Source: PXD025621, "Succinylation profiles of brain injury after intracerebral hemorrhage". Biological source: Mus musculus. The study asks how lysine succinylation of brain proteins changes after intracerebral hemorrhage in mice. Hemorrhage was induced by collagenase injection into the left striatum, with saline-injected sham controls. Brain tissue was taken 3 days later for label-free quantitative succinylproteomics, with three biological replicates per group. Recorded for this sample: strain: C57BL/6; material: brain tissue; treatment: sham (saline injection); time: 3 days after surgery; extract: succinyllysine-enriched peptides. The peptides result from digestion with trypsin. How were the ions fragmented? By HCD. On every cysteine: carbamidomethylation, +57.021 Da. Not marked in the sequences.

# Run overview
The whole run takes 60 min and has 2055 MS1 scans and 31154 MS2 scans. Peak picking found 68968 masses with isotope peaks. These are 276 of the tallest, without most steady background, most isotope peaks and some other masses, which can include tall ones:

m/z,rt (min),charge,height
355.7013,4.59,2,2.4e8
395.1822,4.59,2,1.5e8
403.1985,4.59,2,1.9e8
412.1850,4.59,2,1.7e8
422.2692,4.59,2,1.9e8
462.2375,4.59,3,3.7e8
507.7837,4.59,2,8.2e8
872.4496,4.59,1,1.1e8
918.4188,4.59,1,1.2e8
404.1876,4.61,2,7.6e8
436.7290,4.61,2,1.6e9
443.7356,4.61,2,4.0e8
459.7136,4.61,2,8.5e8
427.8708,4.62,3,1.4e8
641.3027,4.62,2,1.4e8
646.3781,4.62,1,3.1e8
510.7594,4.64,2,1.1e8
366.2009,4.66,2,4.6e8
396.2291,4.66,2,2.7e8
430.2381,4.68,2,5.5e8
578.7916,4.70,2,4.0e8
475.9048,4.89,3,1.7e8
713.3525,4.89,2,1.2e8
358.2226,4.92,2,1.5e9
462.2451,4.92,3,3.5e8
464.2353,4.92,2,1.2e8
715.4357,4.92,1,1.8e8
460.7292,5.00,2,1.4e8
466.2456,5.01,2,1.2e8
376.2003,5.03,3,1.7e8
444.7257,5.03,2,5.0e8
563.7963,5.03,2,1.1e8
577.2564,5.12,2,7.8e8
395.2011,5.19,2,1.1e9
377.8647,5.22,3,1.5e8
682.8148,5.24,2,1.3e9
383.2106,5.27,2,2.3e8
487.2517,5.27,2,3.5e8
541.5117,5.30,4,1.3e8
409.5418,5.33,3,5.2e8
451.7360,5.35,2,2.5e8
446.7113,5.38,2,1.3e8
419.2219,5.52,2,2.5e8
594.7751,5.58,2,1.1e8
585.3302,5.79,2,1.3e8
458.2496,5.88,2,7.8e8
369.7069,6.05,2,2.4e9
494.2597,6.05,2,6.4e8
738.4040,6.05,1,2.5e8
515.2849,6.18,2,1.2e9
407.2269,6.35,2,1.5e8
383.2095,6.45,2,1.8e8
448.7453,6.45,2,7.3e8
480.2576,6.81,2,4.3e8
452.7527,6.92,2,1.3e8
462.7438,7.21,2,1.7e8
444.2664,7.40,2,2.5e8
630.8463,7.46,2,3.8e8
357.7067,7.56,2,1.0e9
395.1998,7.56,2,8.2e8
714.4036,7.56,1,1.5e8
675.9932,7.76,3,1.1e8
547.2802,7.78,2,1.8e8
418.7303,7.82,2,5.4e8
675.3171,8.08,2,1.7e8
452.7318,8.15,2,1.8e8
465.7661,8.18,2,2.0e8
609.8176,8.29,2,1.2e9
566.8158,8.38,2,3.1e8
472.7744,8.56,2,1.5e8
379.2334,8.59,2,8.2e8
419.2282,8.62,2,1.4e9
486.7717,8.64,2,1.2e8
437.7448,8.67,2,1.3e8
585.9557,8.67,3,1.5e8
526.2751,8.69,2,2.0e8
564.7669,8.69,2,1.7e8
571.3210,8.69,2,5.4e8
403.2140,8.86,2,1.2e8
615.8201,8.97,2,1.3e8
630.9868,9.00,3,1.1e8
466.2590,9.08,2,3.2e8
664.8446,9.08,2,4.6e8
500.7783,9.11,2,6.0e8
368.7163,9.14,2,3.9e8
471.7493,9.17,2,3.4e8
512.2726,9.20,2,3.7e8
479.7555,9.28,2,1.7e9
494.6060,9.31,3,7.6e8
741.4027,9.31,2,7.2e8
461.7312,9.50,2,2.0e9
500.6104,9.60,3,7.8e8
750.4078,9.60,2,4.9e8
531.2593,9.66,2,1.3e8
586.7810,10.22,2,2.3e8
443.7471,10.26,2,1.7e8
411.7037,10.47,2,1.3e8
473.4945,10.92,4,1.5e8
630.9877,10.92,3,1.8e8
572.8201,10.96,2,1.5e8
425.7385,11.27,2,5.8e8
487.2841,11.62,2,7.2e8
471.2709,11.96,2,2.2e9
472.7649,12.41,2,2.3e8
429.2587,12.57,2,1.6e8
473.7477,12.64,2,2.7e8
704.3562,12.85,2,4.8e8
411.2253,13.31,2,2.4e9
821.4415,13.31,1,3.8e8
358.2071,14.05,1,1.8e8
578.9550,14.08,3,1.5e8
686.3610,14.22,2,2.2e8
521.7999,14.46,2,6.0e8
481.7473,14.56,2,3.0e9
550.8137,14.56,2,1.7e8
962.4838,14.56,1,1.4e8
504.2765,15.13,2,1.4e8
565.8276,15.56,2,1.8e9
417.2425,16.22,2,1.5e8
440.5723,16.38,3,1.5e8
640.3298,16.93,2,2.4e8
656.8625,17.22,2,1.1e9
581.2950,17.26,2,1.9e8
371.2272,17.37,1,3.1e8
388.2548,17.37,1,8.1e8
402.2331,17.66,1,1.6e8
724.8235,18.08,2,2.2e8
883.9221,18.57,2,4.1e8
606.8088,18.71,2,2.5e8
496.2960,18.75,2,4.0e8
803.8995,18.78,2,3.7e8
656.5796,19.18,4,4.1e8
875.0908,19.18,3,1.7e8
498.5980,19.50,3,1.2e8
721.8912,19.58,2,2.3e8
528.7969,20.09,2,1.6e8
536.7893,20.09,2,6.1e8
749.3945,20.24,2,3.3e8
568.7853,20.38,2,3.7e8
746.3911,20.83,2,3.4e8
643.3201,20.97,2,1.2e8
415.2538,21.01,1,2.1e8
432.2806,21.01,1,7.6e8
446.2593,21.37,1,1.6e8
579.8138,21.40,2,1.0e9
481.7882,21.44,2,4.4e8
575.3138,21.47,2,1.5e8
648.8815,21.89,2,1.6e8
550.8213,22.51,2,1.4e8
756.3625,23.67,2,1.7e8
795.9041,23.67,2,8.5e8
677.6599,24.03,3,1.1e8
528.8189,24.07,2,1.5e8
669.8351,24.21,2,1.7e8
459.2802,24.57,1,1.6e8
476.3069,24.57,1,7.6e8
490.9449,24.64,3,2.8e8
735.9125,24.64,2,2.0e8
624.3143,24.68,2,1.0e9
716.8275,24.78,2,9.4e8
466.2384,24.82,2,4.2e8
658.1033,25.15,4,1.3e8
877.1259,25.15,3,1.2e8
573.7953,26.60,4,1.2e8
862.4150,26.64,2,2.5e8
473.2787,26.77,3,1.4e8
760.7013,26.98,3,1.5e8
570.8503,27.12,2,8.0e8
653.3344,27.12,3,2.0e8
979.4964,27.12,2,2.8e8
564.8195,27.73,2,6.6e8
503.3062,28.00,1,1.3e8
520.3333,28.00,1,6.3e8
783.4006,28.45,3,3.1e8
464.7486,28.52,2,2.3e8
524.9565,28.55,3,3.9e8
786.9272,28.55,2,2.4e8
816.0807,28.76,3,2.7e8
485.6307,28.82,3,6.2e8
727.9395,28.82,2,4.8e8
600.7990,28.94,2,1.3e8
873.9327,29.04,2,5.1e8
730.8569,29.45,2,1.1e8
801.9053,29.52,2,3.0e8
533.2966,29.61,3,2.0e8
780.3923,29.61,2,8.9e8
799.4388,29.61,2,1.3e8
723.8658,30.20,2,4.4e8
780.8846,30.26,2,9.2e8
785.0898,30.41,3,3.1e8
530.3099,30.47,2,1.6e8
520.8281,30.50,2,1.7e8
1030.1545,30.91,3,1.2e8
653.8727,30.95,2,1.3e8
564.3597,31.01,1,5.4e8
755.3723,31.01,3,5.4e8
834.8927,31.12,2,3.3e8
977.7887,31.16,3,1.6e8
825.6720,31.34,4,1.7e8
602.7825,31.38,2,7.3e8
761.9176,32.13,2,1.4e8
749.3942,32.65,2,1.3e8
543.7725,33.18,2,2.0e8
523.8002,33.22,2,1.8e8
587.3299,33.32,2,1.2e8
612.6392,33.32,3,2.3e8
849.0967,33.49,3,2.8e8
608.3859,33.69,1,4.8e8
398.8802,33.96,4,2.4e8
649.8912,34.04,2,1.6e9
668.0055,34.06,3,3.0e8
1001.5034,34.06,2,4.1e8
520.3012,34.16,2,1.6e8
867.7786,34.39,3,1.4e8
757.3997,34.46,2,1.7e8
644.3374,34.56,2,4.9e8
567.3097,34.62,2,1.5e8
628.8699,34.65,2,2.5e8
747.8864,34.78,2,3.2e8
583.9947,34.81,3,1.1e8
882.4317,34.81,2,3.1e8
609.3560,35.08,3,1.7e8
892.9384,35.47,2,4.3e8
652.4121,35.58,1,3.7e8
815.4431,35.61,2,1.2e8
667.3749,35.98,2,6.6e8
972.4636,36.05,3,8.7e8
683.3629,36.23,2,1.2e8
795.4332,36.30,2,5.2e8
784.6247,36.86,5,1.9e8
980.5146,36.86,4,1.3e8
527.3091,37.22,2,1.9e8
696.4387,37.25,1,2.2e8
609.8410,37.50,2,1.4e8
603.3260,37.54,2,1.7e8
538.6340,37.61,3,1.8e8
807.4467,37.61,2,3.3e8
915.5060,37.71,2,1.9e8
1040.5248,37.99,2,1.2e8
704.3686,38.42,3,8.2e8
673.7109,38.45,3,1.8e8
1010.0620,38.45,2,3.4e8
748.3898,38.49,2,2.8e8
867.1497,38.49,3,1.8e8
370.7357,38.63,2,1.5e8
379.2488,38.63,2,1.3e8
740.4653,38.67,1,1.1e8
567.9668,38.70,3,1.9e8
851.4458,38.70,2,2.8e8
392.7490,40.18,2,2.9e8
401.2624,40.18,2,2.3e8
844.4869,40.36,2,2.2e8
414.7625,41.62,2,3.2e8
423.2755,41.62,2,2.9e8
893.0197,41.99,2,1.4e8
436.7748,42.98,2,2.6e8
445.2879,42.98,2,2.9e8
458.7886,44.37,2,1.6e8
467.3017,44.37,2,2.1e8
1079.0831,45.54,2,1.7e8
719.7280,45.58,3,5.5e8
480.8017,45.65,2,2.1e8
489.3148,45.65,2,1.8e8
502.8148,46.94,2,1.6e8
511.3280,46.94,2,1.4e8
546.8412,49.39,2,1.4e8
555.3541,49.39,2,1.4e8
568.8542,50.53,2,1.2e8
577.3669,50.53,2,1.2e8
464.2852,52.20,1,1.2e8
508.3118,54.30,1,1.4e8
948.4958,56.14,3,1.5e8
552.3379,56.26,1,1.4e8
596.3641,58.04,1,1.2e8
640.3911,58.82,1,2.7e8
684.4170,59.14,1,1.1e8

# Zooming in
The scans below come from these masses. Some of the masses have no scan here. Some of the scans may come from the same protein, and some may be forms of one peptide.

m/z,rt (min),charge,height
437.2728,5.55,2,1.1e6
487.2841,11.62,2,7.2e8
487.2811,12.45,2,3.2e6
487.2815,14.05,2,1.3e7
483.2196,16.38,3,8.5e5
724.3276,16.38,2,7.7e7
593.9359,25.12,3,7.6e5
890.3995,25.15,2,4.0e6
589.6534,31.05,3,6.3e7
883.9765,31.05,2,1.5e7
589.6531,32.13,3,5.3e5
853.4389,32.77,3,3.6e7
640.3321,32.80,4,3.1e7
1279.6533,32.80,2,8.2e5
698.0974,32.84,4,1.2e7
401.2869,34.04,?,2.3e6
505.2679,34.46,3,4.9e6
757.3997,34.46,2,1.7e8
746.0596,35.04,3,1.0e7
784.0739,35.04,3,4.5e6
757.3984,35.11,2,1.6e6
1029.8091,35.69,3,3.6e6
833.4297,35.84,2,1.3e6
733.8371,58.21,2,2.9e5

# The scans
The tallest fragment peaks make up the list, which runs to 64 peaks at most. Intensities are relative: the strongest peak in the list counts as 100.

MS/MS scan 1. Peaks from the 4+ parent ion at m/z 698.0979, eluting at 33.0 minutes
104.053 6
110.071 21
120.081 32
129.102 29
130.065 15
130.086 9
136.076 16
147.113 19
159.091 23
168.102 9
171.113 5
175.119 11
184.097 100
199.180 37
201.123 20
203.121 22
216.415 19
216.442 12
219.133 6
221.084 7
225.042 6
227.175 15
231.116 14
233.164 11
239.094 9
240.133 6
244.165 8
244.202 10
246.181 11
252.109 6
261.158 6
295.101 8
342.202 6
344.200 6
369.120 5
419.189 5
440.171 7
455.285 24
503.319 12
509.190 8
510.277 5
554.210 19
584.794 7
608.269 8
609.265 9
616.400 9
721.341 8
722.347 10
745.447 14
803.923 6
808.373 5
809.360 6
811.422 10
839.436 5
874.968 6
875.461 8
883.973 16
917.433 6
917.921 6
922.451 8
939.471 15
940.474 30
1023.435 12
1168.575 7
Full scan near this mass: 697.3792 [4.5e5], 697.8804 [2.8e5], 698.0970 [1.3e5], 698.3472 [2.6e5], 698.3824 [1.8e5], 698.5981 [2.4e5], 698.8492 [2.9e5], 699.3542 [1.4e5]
Sequence: ACAHNPTGVDPRPEQWK[+100.0160]EIASVVK
Reliability: uncertain, 40%
Protein: Aspartate aminotransferase, mitochondrial (Got2, P05202), if the peptide is right
Peak assignments: y1-H2O+ 129.102, imm. W 159.091, imm. H 110.071, b5+ 554.210, y1+ 147.113, y14++ 883.973, y7+ 745.447, b10+ 1023.435, y5+ 503.319, y2+ 246.181, y1-NH3+ 130.086, y6+ 616.400, y14-NH3++ 875.461, b4+ 440.171, y14-H2O++ 874.968

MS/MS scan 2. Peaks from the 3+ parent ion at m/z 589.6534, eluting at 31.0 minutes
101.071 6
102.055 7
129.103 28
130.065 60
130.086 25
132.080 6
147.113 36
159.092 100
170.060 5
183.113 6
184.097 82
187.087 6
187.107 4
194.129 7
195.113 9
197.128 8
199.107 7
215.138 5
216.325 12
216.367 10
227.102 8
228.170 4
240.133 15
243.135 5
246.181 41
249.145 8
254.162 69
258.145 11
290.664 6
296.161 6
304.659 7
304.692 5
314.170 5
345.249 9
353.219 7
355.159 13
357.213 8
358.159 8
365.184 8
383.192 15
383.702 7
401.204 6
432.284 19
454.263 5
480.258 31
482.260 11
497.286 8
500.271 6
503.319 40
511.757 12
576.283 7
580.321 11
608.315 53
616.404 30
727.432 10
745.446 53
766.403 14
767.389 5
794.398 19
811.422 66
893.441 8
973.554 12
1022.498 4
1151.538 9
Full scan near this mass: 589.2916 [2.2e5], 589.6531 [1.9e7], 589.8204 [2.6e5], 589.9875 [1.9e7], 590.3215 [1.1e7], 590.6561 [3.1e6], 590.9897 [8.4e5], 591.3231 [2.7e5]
Sequence: PRPEQWK[+100.0160]EIASVVK
Reliability: probable, 90%
Protein: Aspartate aminotransferase, mitochondrial (Got2, P05202)
Peak assignments: imm. W 159.092, b2+ 254.162, y7+ 745.446, b5+ 608.315, y2+ 246.181, y5+ 503.319, y1+ 147.113, b4+ 480.258, y6+ 616.404, y1-H2O+ 129.103, y1-NH3+ 130.086, b6+ 794.398, y4+ 432.284, ASV-H2O internal 240.133, a6+ 766.403, PEQ internal 355.159, y8+ 973.554, b7++ 511.757, y9++ 580.321, ASV internal 258.145, y7-H2O+ 727.432, b8+ 1151.538, y3+ 345.249, K[+100.0160]E internal 358.159, PE internal 227.102, ASVV internal 357.213, b5++ 304.659, PE-CO internal 199.107, b8++ 576.283, imm. E 102.055, EIA-H2O internal 296.161, imm. Q 101.071, EIAS internal 401.204, EI internal 243.135, EI-CO internal 215.138, EIA internal 314.170, b7+ 1022.498, SV internal 187.107, y2-H2O+ 228.170

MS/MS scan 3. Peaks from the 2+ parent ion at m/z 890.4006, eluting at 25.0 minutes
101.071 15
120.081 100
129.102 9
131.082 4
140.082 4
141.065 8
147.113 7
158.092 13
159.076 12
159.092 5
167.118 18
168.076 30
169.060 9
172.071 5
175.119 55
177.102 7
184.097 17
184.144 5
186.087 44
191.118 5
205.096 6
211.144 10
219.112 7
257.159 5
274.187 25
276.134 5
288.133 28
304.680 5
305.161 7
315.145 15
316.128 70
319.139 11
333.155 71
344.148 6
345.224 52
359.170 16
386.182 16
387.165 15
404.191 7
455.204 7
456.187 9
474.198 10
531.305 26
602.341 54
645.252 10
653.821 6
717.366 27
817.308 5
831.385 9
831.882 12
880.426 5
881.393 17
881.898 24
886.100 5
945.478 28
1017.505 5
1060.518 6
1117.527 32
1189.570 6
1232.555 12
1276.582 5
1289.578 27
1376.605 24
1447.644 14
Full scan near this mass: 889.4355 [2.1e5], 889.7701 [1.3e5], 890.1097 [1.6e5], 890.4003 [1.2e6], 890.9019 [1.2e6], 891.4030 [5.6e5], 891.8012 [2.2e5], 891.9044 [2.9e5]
Sequence: QGFASGDGDK[+100.0160]DAWAVR
Reliability: probable, 90%
Protein: Aspartate aminotransferase, mitochondrial (Got2, P05202)
Peak assignments: imm. F 120.081, b3+ 333.155, b3-NH3+ 316.128, y1+ 175.119, y5+ 602.341, y3+ 345.224, b2+ 186.087, y9+ 1117.527, b2-H2O+ 168.076, y7+ 945.478, y6+ 717.366, y11+ 1289.578, y4+ 531.305, y2+ 274.187, y12+ 1376.605, parent-H2O++ M+1 881.898, parent-H2O++ 881.393, b4-H2O+ 386.182, b3-H2O+ 315.145, a1+ 101.071, b4-NH3+ 387.165, y13+ 1447.644, a2+ 158.092, y10+ 1232.555, AS internal 159.076, b5-NH3+ 474.198, b2-NH3+ 169.060, AS-H2O internal 141.065, b4+ 404.191, GF-CO internal 177.102, FA internal 219.112, a3+ 305.161, GF internal 205.096, GFA internal 276.134, b9-H2O+ 817.308, FA-CO internal 191.118, imm. W 159.092, y2-NH3+ 257.159, AS-CO internal 131.082

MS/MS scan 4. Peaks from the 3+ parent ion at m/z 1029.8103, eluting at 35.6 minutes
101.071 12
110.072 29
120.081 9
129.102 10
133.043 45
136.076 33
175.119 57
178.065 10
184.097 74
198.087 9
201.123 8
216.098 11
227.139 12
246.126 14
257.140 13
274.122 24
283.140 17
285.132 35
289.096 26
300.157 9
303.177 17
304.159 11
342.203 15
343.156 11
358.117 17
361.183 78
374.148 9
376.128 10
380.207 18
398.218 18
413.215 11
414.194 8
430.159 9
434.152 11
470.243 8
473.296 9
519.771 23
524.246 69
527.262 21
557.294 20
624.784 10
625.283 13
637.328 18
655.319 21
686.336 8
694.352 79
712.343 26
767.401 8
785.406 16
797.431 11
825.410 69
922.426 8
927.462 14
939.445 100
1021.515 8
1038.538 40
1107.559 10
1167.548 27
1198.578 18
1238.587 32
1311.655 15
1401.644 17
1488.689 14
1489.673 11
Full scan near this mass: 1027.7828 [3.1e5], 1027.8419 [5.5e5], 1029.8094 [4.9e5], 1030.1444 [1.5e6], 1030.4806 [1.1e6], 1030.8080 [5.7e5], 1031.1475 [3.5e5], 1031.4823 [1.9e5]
Sequence: HFIEQGINVCLCQSYAK[+100.0160]NMGLYGER
Reliability: secure, 99%
Protein: Aspartate aminotransferase, mitochondrial (Got2, P05202)
Peak assignments: y8+ 939.445, y6+ 694.352, y3+ 361.183, y4+ 524.246, y1+ 175.119, imm. C(cam) 133.043, b9+ 1038.538, b2+ 285.132, imm. Y 136.076, y10+ 1238.587, imm. H 110.072, y9+ 1167.548, CQ internal 289.096, b6+ 712.343, CL internal 274.122, b9++ 519.771, b4+ 527.262, b5+ 655.319, b3-H2O+ 380.207, b3+ 398.218, y5+ 637.328, b10+ 1198.578, CQS-H2O internal 358.117, y11+ 1401.644, b11+ 1311.655, y12+ 1488.689, CL-CO internal 246.126, a2+ 257.140, imm. Q 101.071, QS internal 216.098, b7++ 413.215, y2+ 304.159, CLC internal 434.152, CQS internal 376.128, AK[+100.0160] internal 300.157, NVC internal 374.148, QS-H2O internal 198.087, imm. F 120.081, b8++ 470.243, b9-NH3+ 1021.515

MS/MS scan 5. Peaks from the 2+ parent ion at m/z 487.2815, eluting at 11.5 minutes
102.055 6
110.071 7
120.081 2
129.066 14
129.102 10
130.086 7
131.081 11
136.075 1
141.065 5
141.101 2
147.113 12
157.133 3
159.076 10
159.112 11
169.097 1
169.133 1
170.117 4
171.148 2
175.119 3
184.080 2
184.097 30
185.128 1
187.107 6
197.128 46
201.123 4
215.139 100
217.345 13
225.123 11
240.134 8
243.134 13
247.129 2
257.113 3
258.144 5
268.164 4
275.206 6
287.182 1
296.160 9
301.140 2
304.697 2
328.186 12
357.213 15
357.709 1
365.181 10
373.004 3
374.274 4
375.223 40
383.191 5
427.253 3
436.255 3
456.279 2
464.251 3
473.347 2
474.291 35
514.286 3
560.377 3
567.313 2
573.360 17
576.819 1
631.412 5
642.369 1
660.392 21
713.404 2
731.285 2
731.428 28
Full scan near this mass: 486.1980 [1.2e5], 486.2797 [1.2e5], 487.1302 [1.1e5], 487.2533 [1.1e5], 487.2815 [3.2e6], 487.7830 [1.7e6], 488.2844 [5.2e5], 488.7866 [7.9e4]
Sequence: EIASVVK[+100.0160]K
Reliability: secure, 99%
Protein: Aspartate aminotransferase, mitochondrial (Got2, P05202)
Peak assignments: a2+ 215.139, y2+ 375.223, y3+ 474.291, y6+ 731.428, y5+ 660.392, y4+ 573.360, y6-H2O++ 357.213, b2+ 243.134, y1+ 147.113, VK[+100.0160] internal 328.186, b2-H2O+ 225.123, AS-CO internal 131.081, SV-CO internal 159.112, AS internal 159.076, y1-H2O+ 129.102, b3-H2O+ 296.160, ASV-H2O internal 240.134, y1-NH3+ 130.086, a1+ 102.055, SV internal 187.107, ASV internal 258.144, b4-H2O+ 383.191, AS-H2O internal 141.065, VVK[+100.0160] internal 427.253, IA-CO internal 157.133, SVVK[+100.0160] internal 514.286, y3-H2O+ 456.279, IA internal 185.128, SV-H2O internal 169.097, y4++ 287.182

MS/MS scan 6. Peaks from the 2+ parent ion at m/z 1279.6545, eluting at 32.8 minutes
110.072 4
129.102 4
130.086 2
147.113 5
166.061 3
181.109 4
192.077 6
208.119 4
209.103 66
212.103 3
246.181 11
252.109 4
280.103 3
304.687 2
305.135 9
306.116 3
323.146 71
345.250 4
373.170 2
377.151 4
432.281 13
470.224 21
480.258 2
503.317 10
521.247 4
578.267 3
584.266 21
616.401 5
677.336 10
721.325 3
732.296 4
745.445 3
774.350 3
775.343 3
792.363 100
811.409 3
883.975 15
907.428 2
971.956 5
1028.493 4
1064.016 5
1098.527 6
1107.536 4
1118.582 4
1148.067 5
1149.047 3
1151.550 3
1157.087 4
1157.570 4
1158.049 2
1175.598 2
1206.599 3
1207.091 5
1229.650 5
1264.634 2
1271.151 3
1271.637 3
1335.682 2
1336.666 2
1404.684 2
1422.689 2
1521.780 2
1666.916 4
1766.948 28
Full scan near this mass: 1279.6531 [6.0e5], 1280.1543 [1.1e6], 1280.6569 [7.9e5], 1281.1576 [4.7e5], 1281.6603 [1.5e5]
Relative to scan 2, the neutral mass is about 791.36 Da heavier. Recurring here: scan 2's y1+, y2+, y3+, y4+, y5+, y6+ and y7+. Moved by the same mass, divided by the ion's charge: scan 2's b7++ to 907.428 (b15++ here), b8++ to 971.956 (b16++ here).
Sequence: AHNPTGVDPRPEQWK[+100.0160]EIASVVK
Reliability: probable, 90%
Protein: Aspartate aminotransferase, mitochondrial (Got2, P05202)
Peak assignments: b8+ 792.363, b3+ 323.146, b2+ 209.103, y14+ 1766.948, PTGVD internal 470.224, y14++ 883.975, y4+ 432.281, y2+ 246.181, b7+ 677.336, y5+ 503.317, b3-H2O+ 305.135, b19-H2O++ 1098.527, b16++ 971.956, y1+ 147.113, b21++ M+1 1207.091, b20-H2O++ 1148.067, y6+ 616.401, b18++ 1064.016, b19++ 1107.536, b17++ 1028.493, imm. H 110.072, y1-H2O+ 129.102, b5+ 521.247, a2+ 181.109, y19++ 1118.582, y3+ 345.250, HN internal 252.109, b3-NH3+ 306.116, y7+ 745.445, b8-H2O+ 774.350, b21++ 1206.599, b8-NH3+ 775.343, parent-NH3++ 1271.151, NP internal 212.103, b6+ 578.267, PRPE internal 480.258, y1-NH3+ 130.086, y20++ 1175.598, b15++ 907.428, TGVD internal 373.170

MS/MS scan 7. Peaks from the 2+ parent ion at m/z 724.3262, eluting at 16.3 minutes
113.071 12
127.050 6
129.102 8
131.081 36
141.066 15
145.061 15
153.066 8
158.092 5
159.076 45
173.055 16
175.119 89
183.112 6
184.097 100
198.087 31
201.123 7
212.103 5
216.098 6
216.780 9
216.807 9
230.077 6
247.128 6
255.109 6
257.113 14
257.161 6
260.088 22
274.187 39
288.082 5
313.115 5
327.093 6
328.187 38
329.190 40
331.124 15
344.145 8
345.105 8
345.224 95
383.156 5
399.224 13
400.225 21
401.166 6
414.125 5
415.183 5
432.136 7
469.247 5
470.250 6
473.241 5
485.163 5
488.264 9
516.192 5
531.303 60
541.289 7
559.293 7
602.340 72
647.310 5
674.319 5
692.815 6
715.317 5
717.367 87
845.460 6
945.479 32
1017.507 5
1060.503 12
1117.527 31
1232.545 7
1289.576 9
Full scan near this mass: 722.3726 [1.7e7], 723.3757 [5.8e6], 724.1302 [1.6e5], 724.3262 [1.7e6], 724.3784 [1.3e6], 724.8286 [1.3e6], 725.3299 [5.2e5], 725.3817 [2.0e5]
Relative to scan 3, the neutral mass is about 332.15 Da lighter. Shared peaks include that scan's y3+, y4+, y5+, y6+, y7+, y9+, y10+ and y11+.
Sequence: ASGDGDK[+100.0160]DAWAVR
Reliability: probable, 90%
Protein: Aspartate aminotransferase, mitochondrial (Got2, P05202)
Peak assignments: y3+ 345.224, y1+ 175.119, y6+ 717.367, y5+ 602.340, y4+ 531.303, b2+ 159.076, y2+ 274.187, a2+ 131.081, y7+ 945.479, b3-H2O+ 198.087, y9+ 1117.527, SGD internal 260.088, GD internal 173.055, b2-H2O+ 141.066, b4+ 331.124, SG internal 145.061, y8+ 1060.503, y11+ 1289.576, GDGD internal 345.105, DK[+100.0160] internal 344.145, y10+ 1232.545, GDG internal 230.077, GDK[+100.0160] internal 401.166, b3+ 216.098, SG-H2O internal 127.050, y2-NH3+ 257.161, DGD internal 288.082, y1-NH3+ 158.092, y7++ 473.241, b6-H2O+ 485.163, K[+100.0160]DA internal 415.183, DGDK[+100.0160] internal 516.192, b4-H2O+ 313.115, parent-H2O++ 715.317

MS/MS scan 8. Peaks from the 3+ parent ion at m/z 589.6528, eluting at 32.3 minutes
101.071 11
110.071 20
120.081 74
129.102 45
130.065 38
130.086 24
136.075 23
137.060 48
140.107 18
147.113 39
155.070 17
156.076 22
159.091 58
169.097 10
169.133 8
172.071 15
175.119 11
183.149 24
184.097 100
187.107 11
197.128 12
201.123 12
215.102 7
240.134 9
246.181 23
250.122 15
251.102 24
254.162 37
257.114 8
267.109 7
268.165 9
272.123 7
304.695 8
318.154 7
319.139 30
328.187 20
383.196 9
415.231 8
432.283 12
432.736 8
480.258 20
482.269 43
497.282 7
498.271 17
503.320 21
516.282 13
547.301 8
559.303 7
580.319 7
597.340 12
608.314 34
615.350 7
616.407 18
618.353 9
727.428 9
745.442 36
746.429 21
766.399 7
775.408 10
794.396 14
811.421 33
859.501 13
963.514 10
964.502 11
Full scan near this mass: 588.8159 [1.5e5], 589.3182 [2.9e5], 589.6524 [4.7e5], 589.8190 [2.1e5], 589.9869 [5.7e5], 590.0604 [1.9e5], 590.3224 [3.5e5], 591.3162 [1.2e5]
Same precursor as scan 2. The peaks in common include scan 2's b6+, y1+, y2+, y4+, y5+, y6+, y7+ and y9++.
Sequence: PRPEQWK[+100.0160]EIASVVK
Reliability: probable, 90%
Protein: Aspartate aminotransferase, mitochondrial (Got2, P05202)
Peak assignments: imm. W 159.091, y1-H2O+ 129.102, y1+ 147.113, b2+ 254.162, y7+ 745.442, b5+ 608.314, y1-NH3+ 130.086, y2+ 246.181, y5+ 503.320, b4+ 480.258, y6+ 616.407, b6+ 794.396, y4+ 432.283, imm. Q 101.071, y7-H2O+ 727.428, y9++ 580.319, a6+ 766.399

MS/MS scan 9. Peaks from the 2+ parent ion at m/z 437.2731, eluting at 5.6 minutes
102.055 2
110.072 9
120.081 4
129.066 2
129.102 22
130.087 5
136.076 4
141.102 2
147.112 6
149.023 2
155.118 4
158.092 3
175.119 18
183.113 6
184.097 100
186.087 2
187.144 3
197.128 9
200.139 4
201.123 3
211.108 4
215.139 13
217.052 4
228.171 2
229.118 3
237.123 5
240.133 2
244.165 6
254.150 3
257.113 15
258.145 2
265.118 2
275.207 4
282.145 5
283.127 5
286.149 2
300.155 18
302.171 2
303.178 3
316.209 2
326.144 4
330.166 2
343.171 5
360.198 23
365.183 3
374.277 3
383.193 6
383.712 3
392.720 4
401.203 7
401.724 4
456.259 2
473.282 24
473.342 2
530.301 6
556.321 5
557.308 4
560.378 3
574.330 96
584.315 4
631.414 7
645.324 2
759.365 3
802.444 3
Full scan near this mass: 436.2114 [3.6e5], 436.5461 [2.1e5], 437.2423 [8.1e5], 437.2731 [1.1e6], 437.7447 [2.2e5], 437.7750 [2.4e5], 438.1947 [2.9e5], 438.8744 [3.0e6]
Compared with scan 5, this peptide measures about 100.02 Da lighter. Recurring here: scan 5's y1+. Shifted by that mass: scan 5's y2+ to 275.207, y3+ to 374.277, y4+ to 473.342, y5+ to 560.378, y6+ to 631.414.
Sequence: EIASVVKK
Reliability: probable, 90%
Protein: Aspartate aminotransferase, mitochondrial (Got2, P05202)
Peak assignments: y1-H2O+ 129.102, a2+ 215.139, b4+ 401.203, y6+ 631.414, b4-H2O+ 383.193, y1+ 147.112, y1-NH3+ 130.087, y2+ 275.207, y5+ 560.378, y3+ 374.277, y6++ 316.209, a1+ 102.055, y4+ 473.342

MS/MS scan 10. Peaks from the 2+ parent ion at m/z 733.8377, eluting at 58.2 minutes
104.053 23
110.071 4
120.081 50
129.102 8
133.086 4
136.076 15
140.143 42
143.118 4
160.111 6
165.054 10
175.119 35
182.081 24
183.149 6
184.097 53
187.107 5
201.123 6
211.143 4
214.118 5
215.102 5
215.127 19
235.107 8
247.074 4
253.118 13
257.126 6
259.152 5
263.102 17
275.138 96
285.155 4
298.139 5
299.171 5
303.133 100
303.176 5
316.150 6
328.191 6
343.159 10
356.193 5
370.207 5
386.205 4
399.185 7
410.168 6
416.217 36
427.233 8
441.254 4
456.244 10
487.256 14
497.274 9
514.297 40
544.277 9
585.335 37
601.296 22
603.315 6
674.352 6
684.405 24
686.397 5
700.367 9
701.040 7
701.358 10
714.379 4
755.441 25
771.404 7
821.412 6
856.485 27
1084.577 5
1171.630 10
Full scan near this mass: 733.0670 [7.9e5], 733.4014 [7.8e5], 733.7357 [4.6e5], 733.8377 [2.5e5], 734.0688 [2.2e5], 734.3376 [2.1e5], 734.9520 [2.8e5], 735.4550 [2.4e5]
Sequence: K[+100.0160]NLFAFFDMAY
Reliability: favoured, 75%
Protein: Aspartate aminotransferase, mitochondrial (Got2, P05202), if the peptide is right
Peak assignments: imm. F 120.081, y1+ 182.081, imm. M 104.053, imm. Y 136.076, y2+ 253.118, b3+ 456.244, b2+ 343.159, y2-H2O+ 235.107, a1+ 201.123, b4+ 603.315, b5+ 674.352, b6+ 821.412

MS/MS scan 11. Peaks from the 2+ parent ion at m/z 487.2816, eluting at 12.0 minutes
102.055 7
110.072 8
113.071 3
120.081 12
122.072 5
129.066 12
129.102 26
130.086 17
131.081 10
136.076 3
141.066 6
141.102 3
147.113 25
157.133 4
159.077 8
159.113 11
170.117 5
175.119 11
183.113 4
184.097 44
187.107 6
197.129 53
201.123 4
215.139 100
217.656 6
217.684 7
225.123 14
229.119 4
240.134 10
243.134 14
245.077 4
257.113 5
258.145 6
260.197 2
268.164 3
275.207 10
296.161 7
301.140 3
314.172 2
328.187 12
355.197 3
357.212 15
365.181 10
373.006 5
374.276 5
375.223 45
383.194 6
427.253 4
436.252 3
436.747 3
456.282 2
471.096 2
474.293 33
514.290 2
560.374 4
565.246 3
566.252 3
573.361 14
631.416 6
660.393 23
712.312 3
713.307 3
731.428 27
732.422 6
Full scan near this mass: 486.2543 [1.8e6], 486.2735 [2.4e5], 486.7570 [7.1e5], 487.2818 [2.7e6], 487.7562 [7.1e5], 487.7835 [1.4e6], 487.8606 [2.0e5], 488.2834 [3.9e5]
Same precursor as scan 5. Shared peaks include that scan's b2+, y1+, y2+, y3+, y4+, y5+ and y6+.
Sequence: EIASVVK[+100.0160]K
Reliability: secure, 99%
Protein: Aspartate aminotransferase, mitochondrial (Got2, P05202)
Peak assignments: a2+ 215.139, y2+ 375.223, y3+ 474.293, y6+ 731.428, y1-H2O+ 129.102, y1+ 147.113, y5+ 660.393, y1-NH3+ 130.086, y6-H2O++ 357.212, b2-H2O+ 225.123, b2+ 243.134, y4+ 573.361, VK[+100.0160] internal 328.187, SV-CO internal 159.113, AS-CO internal 131.081, ASV-H2O internal 240.134, AS internal 159.077, b3-H2O+ 296.161, a1+ 102.055, ASV internal 258.145, AS-H2O internal 141.066, b4-H2O+ 383.194, SV internal 187.107, VVK[+100.0160] internal 427.253, b3+ 314.172, SVVK[+100.0160] internal 514.290, y3-H2O+ 456.282

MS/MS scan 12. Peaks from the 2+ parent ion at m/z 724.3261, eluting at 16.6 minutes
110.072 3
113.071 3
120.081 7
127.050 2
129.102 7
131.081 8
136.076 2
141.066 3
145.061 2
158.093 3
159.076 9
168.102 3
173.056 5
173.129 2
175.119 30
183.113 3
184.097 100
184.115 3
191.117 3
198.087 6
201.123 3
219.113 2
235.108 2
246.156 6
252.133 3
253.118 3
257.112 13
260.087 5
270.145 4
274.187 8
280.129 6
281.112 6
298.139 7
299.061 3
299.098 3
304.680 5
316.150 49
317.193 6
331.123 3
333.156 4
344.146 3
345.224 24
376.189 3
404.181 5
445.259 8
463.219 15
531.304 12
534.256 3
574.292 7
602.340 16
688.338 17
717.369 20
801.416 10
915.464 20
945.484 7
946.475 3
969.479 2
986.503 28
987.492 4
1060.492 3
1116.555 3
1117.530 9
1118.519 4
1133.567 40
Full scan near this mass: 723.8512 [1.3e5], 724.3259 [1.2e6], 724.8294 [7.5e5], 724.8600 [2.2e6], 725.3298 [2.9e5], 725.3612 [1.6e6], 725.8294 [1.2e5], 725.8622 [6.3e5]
The same precursor as scan 7 and at about the same time. Recurring here: scan 7's y1+, y2+, y3+, y4+, y5+, y6+, y7+ and y9+.
Sequence: ASGDGDK[+100.0160]DAWAVR
Reliability: probable, 90%
Protein: Aspartate aminotransferase, mitochondrial (Got2, P05202)
Peak assignments: y1+ 175.119, y3+ 345.224, y6+ 717.369, y5+ 602.340, y4+ 531.304, b2+ 159.076, y9+ 1117.530, y2+ 274.187, a2+ 131.081, y7+ 945.484, b3-H2O+ 198.087, SGD internal 260.087, b2-H2O+ 141.066, y1-NH3+ 158.093, b4+ 331.123

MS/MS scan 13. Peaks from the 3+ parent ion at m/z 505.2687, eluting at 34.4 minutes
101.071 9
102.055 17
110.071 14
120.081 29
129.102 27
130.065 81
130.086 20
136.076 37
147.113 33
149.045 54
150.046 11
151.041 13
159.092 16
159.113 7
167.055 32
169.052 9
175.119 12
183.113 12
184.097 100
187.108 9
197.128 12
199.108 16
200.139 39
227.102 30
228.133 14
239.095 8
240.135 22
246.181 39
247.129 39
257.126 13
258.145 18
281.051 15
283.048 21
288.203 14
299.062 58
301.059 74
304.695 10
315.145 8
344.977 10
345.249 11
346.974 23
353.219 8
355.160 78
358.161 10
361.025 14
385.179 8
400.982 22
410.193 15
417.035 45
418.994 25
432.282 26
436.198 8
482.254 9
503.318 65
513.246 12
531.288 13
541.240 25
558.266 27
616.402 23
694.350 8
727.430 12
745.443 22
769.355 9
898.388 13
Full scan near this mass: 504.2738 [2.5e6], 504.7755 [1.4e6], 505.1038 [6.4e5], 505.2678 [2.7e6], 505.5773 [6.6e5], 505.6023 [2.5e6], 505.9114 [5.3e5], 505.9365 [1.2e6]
Compared with scan 8, the neutral mass is about 253.15 Da lighter. Shared peaks include scan 8's y1+, y2+, y4+, y5+, y6+ and y7+. Shifted by that mass: scan 8's b4+ to 227.102 (b2+ here), b5+ to 355.160 (b3+ here), b6+ to 541.240 (b4+ here).
Sequence: PEQWK[+100.0160]EIASVVK
Reliability: probable, 90%
Protein: Aspartate aminotransferase, mitochondrial (Got2, P05202)
Peak assignments: b3+ 355.160, y5+ 503.318, y2+ 246.181, y1+ 147.113, b2+ 227.102, y1-H2O+ 129.102, y4+ 432.282, b4+ 541.240, y6+ 616.402, ASV-H2O internal 240.135, y7+ 745.443, y1-NH3+ 130.086, ASV internal 258.145, imm. E 102.055, imm. W 159.092, a2+ 199.108, b6+ 898.388, a4+ 513.246, y7-H2O+ 727.430, y3+ 345.249, b5+ 769.355, imm. Q 101.071, b5++ 385.179

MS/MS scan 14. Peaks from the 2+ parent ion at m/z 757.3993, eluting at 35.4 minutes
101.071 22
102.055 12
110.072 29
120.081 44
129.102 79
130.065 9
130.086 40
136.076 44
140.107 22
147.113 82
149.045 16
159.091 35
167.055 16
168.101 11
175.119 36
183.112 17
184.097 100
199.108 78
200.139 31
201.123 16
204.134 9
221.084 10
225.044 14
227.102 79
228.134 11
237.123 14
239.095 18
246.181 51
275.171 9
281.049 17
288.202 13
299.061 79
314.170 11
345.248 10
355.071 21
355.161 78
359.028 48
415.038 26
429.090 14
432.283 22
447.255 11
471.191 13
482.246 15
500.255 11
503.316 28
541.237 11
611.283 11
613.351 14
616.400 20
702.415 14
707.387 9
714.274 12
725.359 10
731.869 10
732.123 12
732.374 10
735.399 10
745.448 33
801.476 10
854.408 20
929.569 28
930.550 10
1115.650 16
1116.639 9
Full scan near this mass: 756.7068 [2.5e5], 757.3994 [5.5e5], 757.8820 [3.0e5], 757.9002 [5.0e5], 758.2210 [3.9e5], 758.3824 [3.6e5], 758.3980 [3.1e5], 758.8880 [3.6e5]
The same neutral mass as scan 13, in a different charge state. Shared peaks include that scan's b4+, y1+, y2+, y3+, y4+, y5+, y6+ and y7+.
Sequence: PEQWK[+100.0160]EIASVVK
Reliability: probable, 90%
Protein: Aspartate aminotransferase, mitochondrial (Got2, P05202)
Peak assignments: y1+ 147.113, y1-H2O+ 129.102, b2+ 227.102, b3+ 355.161, a2+ 199.108, y2+ 246.181, y1-NH3+ 130.086, imm. W 159.091, y7+ 745.448, y5+ 503.316, imm. Q 101.071, y4+ 432.283, y6+ 616.400, imm. E 102.055, b4+ 541.237, EIA internal 314.170, y3+ 345.248

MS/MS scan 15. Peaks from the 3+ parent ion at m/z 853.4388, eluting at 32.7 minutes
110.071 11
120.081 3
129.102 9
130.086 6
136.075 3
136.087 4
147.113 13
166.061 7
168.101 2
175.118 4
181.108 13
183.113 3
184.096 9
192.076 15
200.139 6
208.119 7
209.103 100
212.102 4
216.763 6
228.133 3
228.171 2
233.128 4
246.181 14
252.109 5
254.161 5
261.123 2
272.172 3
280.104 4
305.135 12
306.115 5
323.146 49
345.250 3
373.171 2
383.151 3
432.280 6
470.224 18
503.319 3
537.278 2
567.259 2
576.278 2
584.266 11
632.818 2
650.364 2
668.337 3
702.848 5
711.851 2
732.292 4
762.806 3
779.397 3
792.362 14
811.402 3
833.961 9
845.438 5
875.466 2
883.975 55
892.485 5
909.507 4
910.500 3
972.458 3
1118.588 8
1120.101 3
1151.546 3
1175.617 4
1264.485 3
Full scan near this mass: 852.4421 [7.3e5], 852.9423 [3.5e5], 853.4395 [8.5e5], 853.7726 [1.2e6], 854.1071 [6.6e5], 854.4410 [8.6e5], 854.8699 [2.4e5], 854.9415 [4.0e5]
Sequence: AHNPTGVDPRPEQWK[+100.0160]EIASVVK
Reliability: uncertain, 40%
Protein: Aspartate aminotransferase, mitochondrial (Got2, P05202), if the peptide is right
Peak assignments: b2+ 209.103, y14++ 883.975, b3+ 323.146, PTGVD internal 470.224, y2+ 246.181, b8+ 792.362, a2+ 181.108, y1+ 147.113, b3-H2O+ 305.135, imm. H 110.071, y1-H2O+ 129.102, y19++ 1118.588, y1-NH3+ 130.086, y4+ 432.280, HN internal 252.109, PR internal 254.161, b3-NH3+ 306.115, NP internal 212.102, y5+ 503.319, y3+ 345.250, TGVD internal 373.171, b5++ 261.123, y14-NH3++ 875.466, y2-H2O+ 228.171

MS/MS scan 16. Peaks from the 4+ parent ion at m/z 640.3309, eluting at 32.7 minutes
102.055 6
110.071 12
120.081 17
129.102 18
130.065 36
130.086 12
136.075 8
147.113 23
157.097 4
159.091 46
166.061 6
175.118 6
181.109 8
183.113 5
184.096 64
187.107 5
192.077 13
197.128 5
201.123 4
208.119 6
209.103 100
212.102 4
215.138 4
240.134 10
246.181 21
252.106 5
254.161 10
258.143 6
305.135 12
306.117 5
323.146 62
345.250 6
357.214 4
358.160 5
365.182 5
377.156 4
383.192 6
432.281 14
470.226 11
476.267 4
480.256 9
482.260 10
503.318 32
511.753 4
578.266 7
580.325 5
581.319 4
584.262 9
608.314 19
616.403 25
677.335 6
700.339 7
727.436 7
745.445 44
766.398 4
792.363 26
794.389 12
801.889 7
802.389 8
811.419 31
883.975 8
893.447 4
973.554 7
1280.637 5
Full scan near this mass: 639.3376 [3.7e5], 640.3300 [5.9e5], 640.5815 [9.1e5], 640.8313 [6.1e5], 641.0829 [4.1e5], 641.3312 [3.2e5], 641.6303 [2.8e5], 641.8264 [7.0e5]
The same neutral mass as scan 6, at another charge and at about the same time. Recurring here: that scan's y1+, y2+, y3+, y4+, y5+, y6+, y7+ and y14++.
Sequence: AHNPTGVDPRPEQWK[+100.0160]EIASVVK
Reliability: probable, 90%
Protein: Aspartate aminotransferase, mitochondrial (Got2, P05202)
Peak assignments: b2+ 209.103, b3+ 323.146, imm. W 159.091, y7+ 745.445, y5+ 503.318, b8+ 792.363, y6+ 616.403, y1+ 147.113, y2+ 246.181, PRPEQ internal 608.314, y1-H2O+ 129.102, y4+ 432.281, imm. H 110.071, PRPEQW internal 794.389, y1-NH3+ 130.086, b3-H2O+ 305.135, PTGVD internal 470.226, PR internal 254.161, TGV-H2O internal 240.134, PRPE internal 480.256, a2+ 181.109, y14++ 883.975, b6+ 578.266, y8+ 973.554, y7-H2O+ 727.436, b13++ 700.339, y3+ 345.250, imm. E 102.055, TGV internal 258.143, b7+ 677.335, y9++ 580.325, b3-NH3+ 306.117, K[+100.0160]E internal 358.160, SV internal 187.107, NP internal 212.102, ASVV internal 357.214, GV internal 157.097

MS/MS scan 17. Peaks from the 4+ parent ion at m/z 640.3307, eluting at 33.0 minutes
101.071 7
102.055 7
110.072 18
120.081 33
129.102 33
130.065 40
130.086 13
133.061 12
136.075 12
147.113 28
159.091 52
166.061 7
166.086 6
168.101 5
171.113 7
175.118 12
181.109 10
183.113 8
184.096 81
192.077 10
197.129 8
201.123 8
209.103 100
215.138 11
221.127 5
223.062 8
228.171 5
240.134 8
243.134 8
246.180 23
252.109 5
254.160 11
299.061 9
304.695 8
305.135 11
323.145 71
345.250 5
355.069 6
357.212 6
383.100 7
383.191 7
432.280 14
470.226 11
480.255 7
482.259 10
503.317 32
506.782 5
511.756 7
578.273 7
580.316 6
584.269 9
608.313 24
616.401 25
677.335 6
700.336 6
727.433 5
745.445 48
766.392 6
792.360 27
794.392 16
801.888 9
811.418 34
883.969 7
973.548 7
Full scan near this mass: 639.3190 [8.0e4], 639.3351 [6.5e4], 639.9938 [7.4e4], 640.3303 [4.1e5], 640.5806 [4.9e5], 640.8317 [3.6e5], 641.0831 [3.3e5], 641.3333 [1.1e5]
The same neutral mass as scan 6, at another charge and at about the same time. Shared peaks include that scan's y1+, y2+, y3+, y4+, y5+, y6+, y7+ and y14++.
Sequence: AHNPTGVDPRPEQWK[+100.0160]EIASVVK
Reliability: probable, 90%
Protein: Aspartate aminotransferase, mitochondrial (Got2, P05202)
Peak assignments: b2+ 209.103, b3+ 323.145, imm. W 159.091, y7+ 745.445, y1-H2O+ 129.102, y5+ 503.317, y1+ 147.113, b8+ 792.360, y6+ 616.401, PRPEQ internal 608.313, y2+ 246.180, imm. H 110.072, PRPEQW internal 794.392, y4+ 432.280, y1-NH3+ 130.086, EI-CO internal 215.138, PR internal 254.160, b3-H2O+ 305.135, PTGVD internal 470.226, a2+ 181.109, EI internal 243.134, imm. Q 101.071, y14++ 883.969, y8+ 973.548, imm. E 102.055, PRPE internal 480.255, b13++ 700.336, y9++ 580.316, ASVV internal 357.212, b7+ 677.335, y7-H2O+ 727.433, y3+ 345.250, y2-H2O+ 228.171, HN internal 252.109

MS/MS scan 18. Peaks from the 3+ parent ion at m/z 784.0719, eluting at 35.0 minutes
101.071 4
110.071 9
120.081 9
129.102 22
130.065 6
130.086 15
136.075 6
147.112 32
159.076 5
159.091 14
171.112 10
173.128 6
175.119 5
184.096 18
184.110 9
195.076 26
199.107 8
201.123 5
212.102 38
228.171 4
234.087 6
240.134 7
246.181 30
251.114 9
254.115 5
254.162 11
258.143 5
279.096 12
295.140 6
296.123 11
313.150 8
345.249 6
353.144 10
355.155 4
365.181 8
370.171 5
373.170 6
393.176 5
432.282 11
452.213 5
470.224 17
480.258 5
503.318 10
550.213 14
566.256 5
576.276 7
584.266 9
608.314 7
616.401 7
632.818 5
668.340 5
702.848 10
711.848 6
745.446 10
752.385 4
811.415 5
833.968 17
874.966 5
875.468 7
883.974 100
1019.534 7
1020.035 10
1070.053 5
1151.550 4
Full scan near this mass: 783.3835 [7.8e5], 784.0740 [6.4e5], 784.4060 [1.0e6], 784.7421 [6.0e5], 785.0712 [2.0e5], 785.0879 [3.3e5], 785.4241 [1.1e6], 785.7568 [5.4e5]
Against scan 17, the neutral mass is about 208.10 Da lighter. The peaks in common include scan 17's y1+, y2+, y3+, y4+, y5+, y6+, y7+ and y14++. Moved by the same mass: scan 17's b8+ to 584.266 (b6+ here).
Sequence: NPTGVDPRPEQWK[+100.0160]EIASVVK
Reliability: probable, 90%
Protein: Aspartate aminotransferase, mitochondrial (Got2, P05202)
Peak assignments: y14++ 883.974, b2+ 212.102, y1+ 147.112, y2+ 246.181, b2-NH3+ 195.076, y1-H2O+ 129.102, PTGVD internal 470.224, y1-NH3+ 130.086, imm. W 159.091, b3-NH3+ 296.123, PR internal 254.162, y4+ 432.282, y5+ 503.318, y7+ 745.446, y17++ M+1 1020.035, PT-CO internal 171.112, b4-NH3+ 353.144, b6+ 584.266, a2+ 184.110, b3+ 313.150, PT internal 199.107, y17++ 1019.534, PRPEQ internal 608.314, y14-NH3++ 875.468, y6+ 616.401, TGV-H2O internal 240.134, y3+ 345.249, TGVD internal 373.170, y3++ 173.128, b3-H2O+ 295.140, b6-H2O+ 566.256, y18++ 1070.053, TG internal 159.076, PRPE internal 480.258, b5-NH3+ 452.213, b4+ 370.171, TGV internal 258.143, y14-H2O++ 874.966, y2-H2O+ 228.171, imm. Q 101.071

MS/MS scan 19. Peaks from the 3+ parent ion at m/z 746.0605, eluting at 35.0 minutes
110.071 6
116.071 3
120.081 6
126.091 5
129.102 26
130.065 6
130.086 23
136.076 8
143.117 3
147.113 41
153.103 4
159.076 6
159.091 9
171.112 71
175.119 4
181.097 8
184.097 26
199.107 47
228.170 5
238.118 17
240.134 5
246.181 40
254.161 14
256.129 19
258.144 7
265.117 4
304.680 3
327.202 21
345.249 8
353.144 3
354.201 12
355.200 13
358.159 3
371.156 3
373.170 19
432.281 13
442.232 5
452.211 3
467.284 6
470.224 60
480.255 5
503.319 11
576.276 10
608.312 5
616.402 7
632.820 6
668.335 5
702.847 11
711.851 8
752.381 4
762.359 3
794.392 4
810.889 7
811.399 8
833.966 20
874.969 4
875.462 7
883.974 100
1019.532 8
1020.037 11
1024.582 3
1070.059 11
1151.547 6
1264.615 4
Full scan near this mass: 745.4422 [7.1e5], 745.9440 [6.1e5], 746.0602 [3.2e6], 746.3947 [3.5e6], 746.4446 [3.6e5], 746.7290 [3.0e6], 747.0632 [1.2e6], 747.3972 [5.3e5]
Relative to scan 18, the neutral mass is about 114.03 Da lighter. The two peak together, so the shorter may have broken off the longer in the ion source. Shared peaks include scan 18's y2+, y3+, y4+, y5+, y6+, y14++, y17++ and y18++. Moved by the same mass: that scan's b6+ to 470.224 (b5+ here).
Sequence: PTGVDPRPEQWK[+100.0160]EIASVVK
Reliability: probable, 90%
Protein: Aspartate aminotransferase, mitochondrial (Got2, P05202)
Peak assignments: y14++ 883.974, a2+ 171.112, b5+ 470.224, b2+ 199.107, y1+ 147.113, y2+ 246.181, y1-H2O+ 129.102, y1-NH3+ 130.086, a4+ 327.202, TGVD internal 373.170, b3+ 256.129, b3-H2O+ 238.118, PR internal 254.161, y4+ 432.281, b4+ 355.200, y17++ M+1 1020.037, y5+ 503.319, y18++ 1070.059, imm. W 159.091, y3+ 345.249, b2-H2O+ 181.097, y17++ 1019.532, b13++ 810.889, TGV internal 258.144, y14-NH3++ 875.462, y6+ 616.402, TG internal 159.076, PRPEQ internal 608.312, y2-H2O+ 228.170, a5+ 442.232, TGV-H2O internal 240.134, PRPE internal 480.255, PRPEQW internal 794.392, y14-H2O++ 874.969, b5-H2O+ 452.211, K[+100.0160]E internal 358.159

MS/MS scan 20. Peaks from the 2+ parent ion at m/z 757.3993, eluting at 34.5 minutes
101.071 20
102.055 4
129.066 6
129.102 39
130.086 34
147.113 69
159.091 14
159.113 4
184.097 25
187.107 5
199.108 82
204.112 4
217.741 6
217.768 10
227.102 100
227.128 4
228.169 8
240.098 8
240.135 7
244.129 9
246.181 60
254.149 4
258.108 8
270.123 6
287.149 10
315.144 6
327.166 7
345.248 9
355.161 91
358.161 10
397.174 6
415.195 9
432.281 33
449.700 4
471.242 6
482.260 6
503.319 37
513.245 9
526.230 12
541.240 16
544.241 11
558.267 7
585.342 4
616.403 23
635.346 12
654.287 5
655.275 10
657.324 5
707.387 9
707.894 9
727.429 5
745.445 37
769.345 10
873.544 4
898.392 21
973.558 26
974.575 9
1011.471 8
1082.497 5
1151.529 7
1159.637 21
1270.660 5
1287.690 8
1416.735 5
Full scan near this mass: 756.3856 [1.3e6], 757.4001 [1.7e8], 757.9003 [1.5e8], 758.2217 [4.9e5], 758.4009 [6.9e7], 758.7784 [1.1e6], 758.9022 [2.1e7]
The same precursor as scan 14. The peaks in common include scan 14's b4+, y1+, y2+, y3+, y4+, y5+, y6+ and y7+.
Sequence: PEQWK[+100.0160]EIASVVK
Reliability: probable, 90%
Protein: Aspartate aminotransferase, mitochondrial (Got2, P05202)
Peak assignments: b2+ 227.102, b3+ 355.161, a2+ 199.108, y1+ 147.113, y2+ 246.181, y1-H2O+ 129.102, y5+ 503.319, y7+ 745.445, y1-NH3+ 130.086, y4+ 432.281, y8+ 973.558, y6+ 616.403, b6+ 898.392, y9+ 1159.637, imm. Q 101.071, b4+ 541.240, imm. W 159.091, y10-H2O++ 635.346, WK[+100.0160]E-H2O internal 526.230, WK[+100.0160]E internal 544.241, b5+ 769.345, K[+100.0160]E internal 358.161, QW-CO internal 287.149, y3+ 345.248, a4+ 513.245, WK[+100.0160] internal 415.195, y10+ 1287.690, EQ internal 258.108, y2-H2O+ 228.169, EQ-H2O internal 240.098, b7+ 1011.471, a3+ 327.166, b9-H2O+ 1151.529, QW internal 315.144, K[+100.0160]EI internal 471.242, y10-NH3+ 1270.660, WK[+100.0160]EI internal 657.324, y7-H2O+ 727.429, y11+ 1416.735, SV internal 187.107, SV-CO internal 159.113, b6++ 449.700, imm. E 102.055

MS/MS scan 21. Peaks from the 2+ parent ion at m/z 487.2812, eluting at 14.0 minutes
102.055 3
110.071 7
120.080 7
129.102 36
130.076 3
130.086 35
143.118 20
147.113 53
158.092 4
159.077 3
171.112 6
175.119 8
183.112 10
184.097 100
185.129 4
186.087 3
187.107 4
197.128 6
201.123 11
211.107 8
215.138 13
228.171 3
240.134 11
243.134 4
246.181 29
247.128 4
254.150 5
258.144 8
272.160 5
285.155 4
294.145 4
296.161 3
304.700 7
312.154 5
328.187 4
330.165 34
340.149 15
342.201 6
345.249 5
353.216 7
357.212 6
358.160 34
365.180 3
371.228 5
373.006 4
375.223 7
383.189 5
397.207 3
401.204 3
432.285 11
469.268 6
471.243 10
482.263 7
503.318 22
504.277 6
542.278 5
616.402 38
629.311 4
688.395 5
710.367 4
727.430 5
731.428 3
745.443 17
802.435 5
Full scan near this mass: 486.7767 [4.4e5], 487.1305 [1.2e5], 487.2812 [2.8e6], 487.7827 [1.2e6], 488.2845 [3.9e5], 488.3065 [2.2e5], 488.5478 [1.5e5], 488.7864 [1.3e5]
Compared with scan 14, this peptide measures about 540.24 Da lighter. The peaks in common include scan 14's y1+, y2+, y3+, y4+, y5+, y6+ and y7+.
Sequence: K[+100.0160]EIASVVK
Reliability: probable, 90%
Protein: Aspartate aminotransferase, mitochondrial (Got2, P05202)
Peak assignments: y1+ 147.113, y6+ 616.402, y1-H2O+ 129.102, y1-NH3+ 130.086, a2+ 330.165, b2+ 358.160, y2+ 246.181, y5+ 503.318, y7+ 745.443, b2-H2O+ 340.149, EI-CO internal 215.138, ASV-H2O internal 240.134, y4+ 432.285, a1+ 201.123, b3+ 471.243, ASV internal 258.144, ASVV internal 357.212, IAS-H2O internal 254.150, IASV internal 371.228, b4+ 542.278, y7-H2O+ 727.430, y3+ 345.249, IAS internal 272.160, b5+ 629.311, SV internal 187.107, IA internal 185.129, b6-H2O+ 710.367, EI internal 243.134, AS internal 159.077, y2-H2O+ 228.171, imm. E 102.055, EIAS internal 401.204

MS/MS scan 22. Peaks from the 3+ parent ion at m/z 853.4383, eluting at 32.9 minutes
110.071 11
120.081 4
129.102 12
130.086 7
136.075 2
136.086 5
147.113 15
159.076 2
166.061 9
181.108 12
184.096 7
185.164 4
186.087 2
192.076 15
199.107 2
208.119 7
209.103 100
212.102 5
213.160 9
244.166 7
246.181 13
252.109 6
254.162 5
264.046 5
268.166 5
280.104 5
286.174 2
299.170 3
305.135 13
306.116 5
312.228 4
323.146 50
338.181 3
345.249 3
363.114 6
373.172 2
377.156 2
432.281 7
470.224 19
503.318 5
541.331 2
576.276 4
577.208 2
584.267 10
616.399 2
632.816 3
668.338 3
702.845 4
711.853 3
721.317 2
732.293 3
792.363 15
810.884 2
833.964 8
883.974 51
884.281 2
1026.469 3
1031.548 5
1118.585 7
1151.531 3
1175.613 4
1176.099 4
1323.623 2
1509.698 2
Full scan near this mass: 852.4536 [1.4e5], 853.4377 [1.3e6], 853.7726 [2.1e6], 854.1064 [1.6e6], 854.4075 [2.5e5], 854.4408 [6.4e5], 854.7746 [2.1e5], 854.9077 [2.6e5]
Sequence: AHNPTGVDPRPEQWK[+100.0160]EIASVVK
Reliability: uncertain, 40%
Protein: Aspartate aminotransferase, mitochondrial (Got2, P05202), if the peptide is right
Peak assignments: b2+ 209.103, y14++ 883.974, b3+ 323.146, PTGVD internal 470.224, y1+ 147.113, b8+ 792.363, y2+ 246.181, b3-H2O+ 305.135, y1-H2O+ 129.102, a2+ 181.108, imm. H 110.071, y1-NH3+ 130.086, y4+ 432.281, y19++ 1118.585, HN internal 252.109, PR internal 254.162, y5+ 503.318, b3-NH3+ 306.116, SVV-H2O internal 268.166, NP internal 212.102, y20++ 1175.613, y3+ 345.249, y6+ 616.399, SVV internal 286.174, TGVD internal 373.172, TG internal 159.076, PT internal 199.107

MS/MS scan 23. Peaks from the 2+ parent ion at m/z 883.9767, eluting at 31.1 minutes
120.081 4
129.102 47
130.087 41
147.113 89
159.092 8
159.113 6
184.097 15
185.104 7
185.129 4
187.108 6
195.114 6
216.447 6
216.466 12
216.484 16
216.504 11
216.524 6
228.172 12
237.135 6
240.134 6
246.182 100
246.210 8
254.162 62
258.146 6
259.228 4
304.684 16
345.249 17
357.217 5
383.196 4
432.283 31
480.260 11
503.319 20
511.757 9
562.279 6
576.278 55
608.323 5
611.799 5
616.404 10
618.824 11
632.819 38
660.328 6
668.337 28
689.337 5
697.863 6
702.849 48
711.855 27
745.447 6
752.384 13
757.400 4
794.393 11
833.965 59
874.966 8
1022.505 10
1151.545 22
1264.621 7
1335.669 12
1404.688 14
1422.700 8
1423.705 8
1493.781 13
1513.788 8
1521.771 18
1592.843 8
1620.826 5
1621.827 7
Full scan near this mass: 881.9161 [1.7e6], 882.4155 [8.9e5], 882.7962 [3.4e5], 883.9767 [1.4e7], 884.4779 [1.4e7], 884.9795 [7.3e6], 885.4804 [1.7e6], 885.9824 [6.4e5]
The same neutral mass as scan 2, at another charge and at about the same time. Shared peaks include that scan's b8++, y1+, y2+, y3+, y4+, y5+, y6+ and y7+.
Sequence: PRPEQWK[+100.0160]EIASVVK
Reliability: probable, 90%
Protein: Aspartate aminotransferase, mitochondrial (Got2, P05202)
Peak assignments: y2+ 246.182, y1+ 147.113, b2+ 254.162, b8++ 576.278, b11-H2O++ 702.849, y1-H2O+ 129.102, y1-NH3+ 130.087, b9++ 632.819, y4+ 432.283, b10++ 668.337, b11++ 711.855, b8+ 1151.545, y5+ 503.319, b12+ 1521.771, y3+ 345.249, b11-H2O+ 1404.688, a12+ 1493.781, b12-H2O++ 752.384, b10+ 1335.669, y2-H2O+ 228.172, b6+ 794.393, b4+ 480.260, b7+ 1022.505, y6+ 616.404, b7++ 511.757, parent-H2O++ 874.966, y12+ 1513.788, imm. W 159.092, b11+ M+1 1423.705, b11+ 1422.700, a13+ 1592.843, b13+ M+1 1621.827, SV-CO internal 159.113, b2-NH3+ 237.135, SV internal 187.108, y7+ 745.447, ASV internal 258.146, ASV-H2O internal 240.134, b13+ 1620.826, y12++ 757.400, IA internal 185.129

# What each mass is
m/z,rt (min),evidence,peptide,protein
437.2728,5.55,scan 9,EIASVVKK,Got2
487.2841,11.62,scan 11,EIASVVK[+100.0160]K,Got2
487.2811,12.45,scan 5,EIASVVK[+100.0160]K,Got2
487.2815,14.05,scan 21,K[+100.0160]EIASVVK,Got2
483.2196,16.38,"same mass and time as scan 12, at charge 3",ASGDGDK[+100.0160]DAWAVR,Got2
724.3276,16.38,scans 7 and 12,ASGDGDK[+100.0160]DAWAVR,Got2
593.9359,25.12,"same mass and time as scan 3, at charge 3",QGFASGDGDK[+100.0160]DAWAVR,Got2
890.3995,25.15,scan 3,QGFASGDGDK[+100.0160]DAWAVR,Got2
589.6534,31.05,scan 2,PRPEQWK[+100.0160]EIASVVK,Got2
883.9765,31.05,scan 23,PRPEQWK[+100.0160]EIASVVK,Got2
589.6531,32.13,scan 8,PRPEQWK[+100.0160]EIASVVK,Got2
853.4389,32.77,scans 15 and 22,AHNPTGVDPRPEQWK[+100.0160]EIASVVK (only a guess),"Got2, if the peptide is right"
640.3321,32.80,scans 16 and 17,AHNPTGVDPRPEQWK[+100.0160]EIASVVK,Got2
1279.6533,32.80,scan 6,AHNPTGVDPRPEQWK[+100.0160]EIASVVK,Got2
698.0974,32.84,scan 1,ACAHNPTGVDPRPEQWK[+100.0160]EIASVVK (only a guess),"Got2, if the peptide is right"
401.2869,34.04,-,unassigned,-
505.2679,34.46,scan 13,PEQWK[+100.0160]EIASVVK,Got2
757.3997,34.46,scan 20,PEQWK[+100.0160]EIASVVK,Got2
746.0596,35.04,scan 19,PTGVDPRPEQWK[+100.0160]EIASVVK,Got2
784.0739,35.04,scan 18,NPTGVDPRPEQWK[+100.0160]EIASVVK,Got2
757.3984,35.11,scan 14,PEQWK[+100.0160]EIASVVK,Got2
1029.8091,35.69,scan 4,HFIEQGINVCLCQSYAK[+100.0160]NMGLYGER,Got2
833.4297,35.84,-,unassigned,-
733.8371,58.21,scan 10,K[+100.0160]NLFAFFDMAY (uncertain),"Got2, if the peptide is right"

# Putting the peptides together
- Scans 2, 3, 4, 5, 6, 7, 8, 9, 11, 12, 13, 14, 16, 17, 18, 19, 20, 21 and 23: 10 peptides of Aspartate aminotransferase, mitochondrial (Got2, P05202). These scans cover residues 213-235 and 247-287 of its 430 residues. Scans 1, 10, 15 and 22 may belong here too.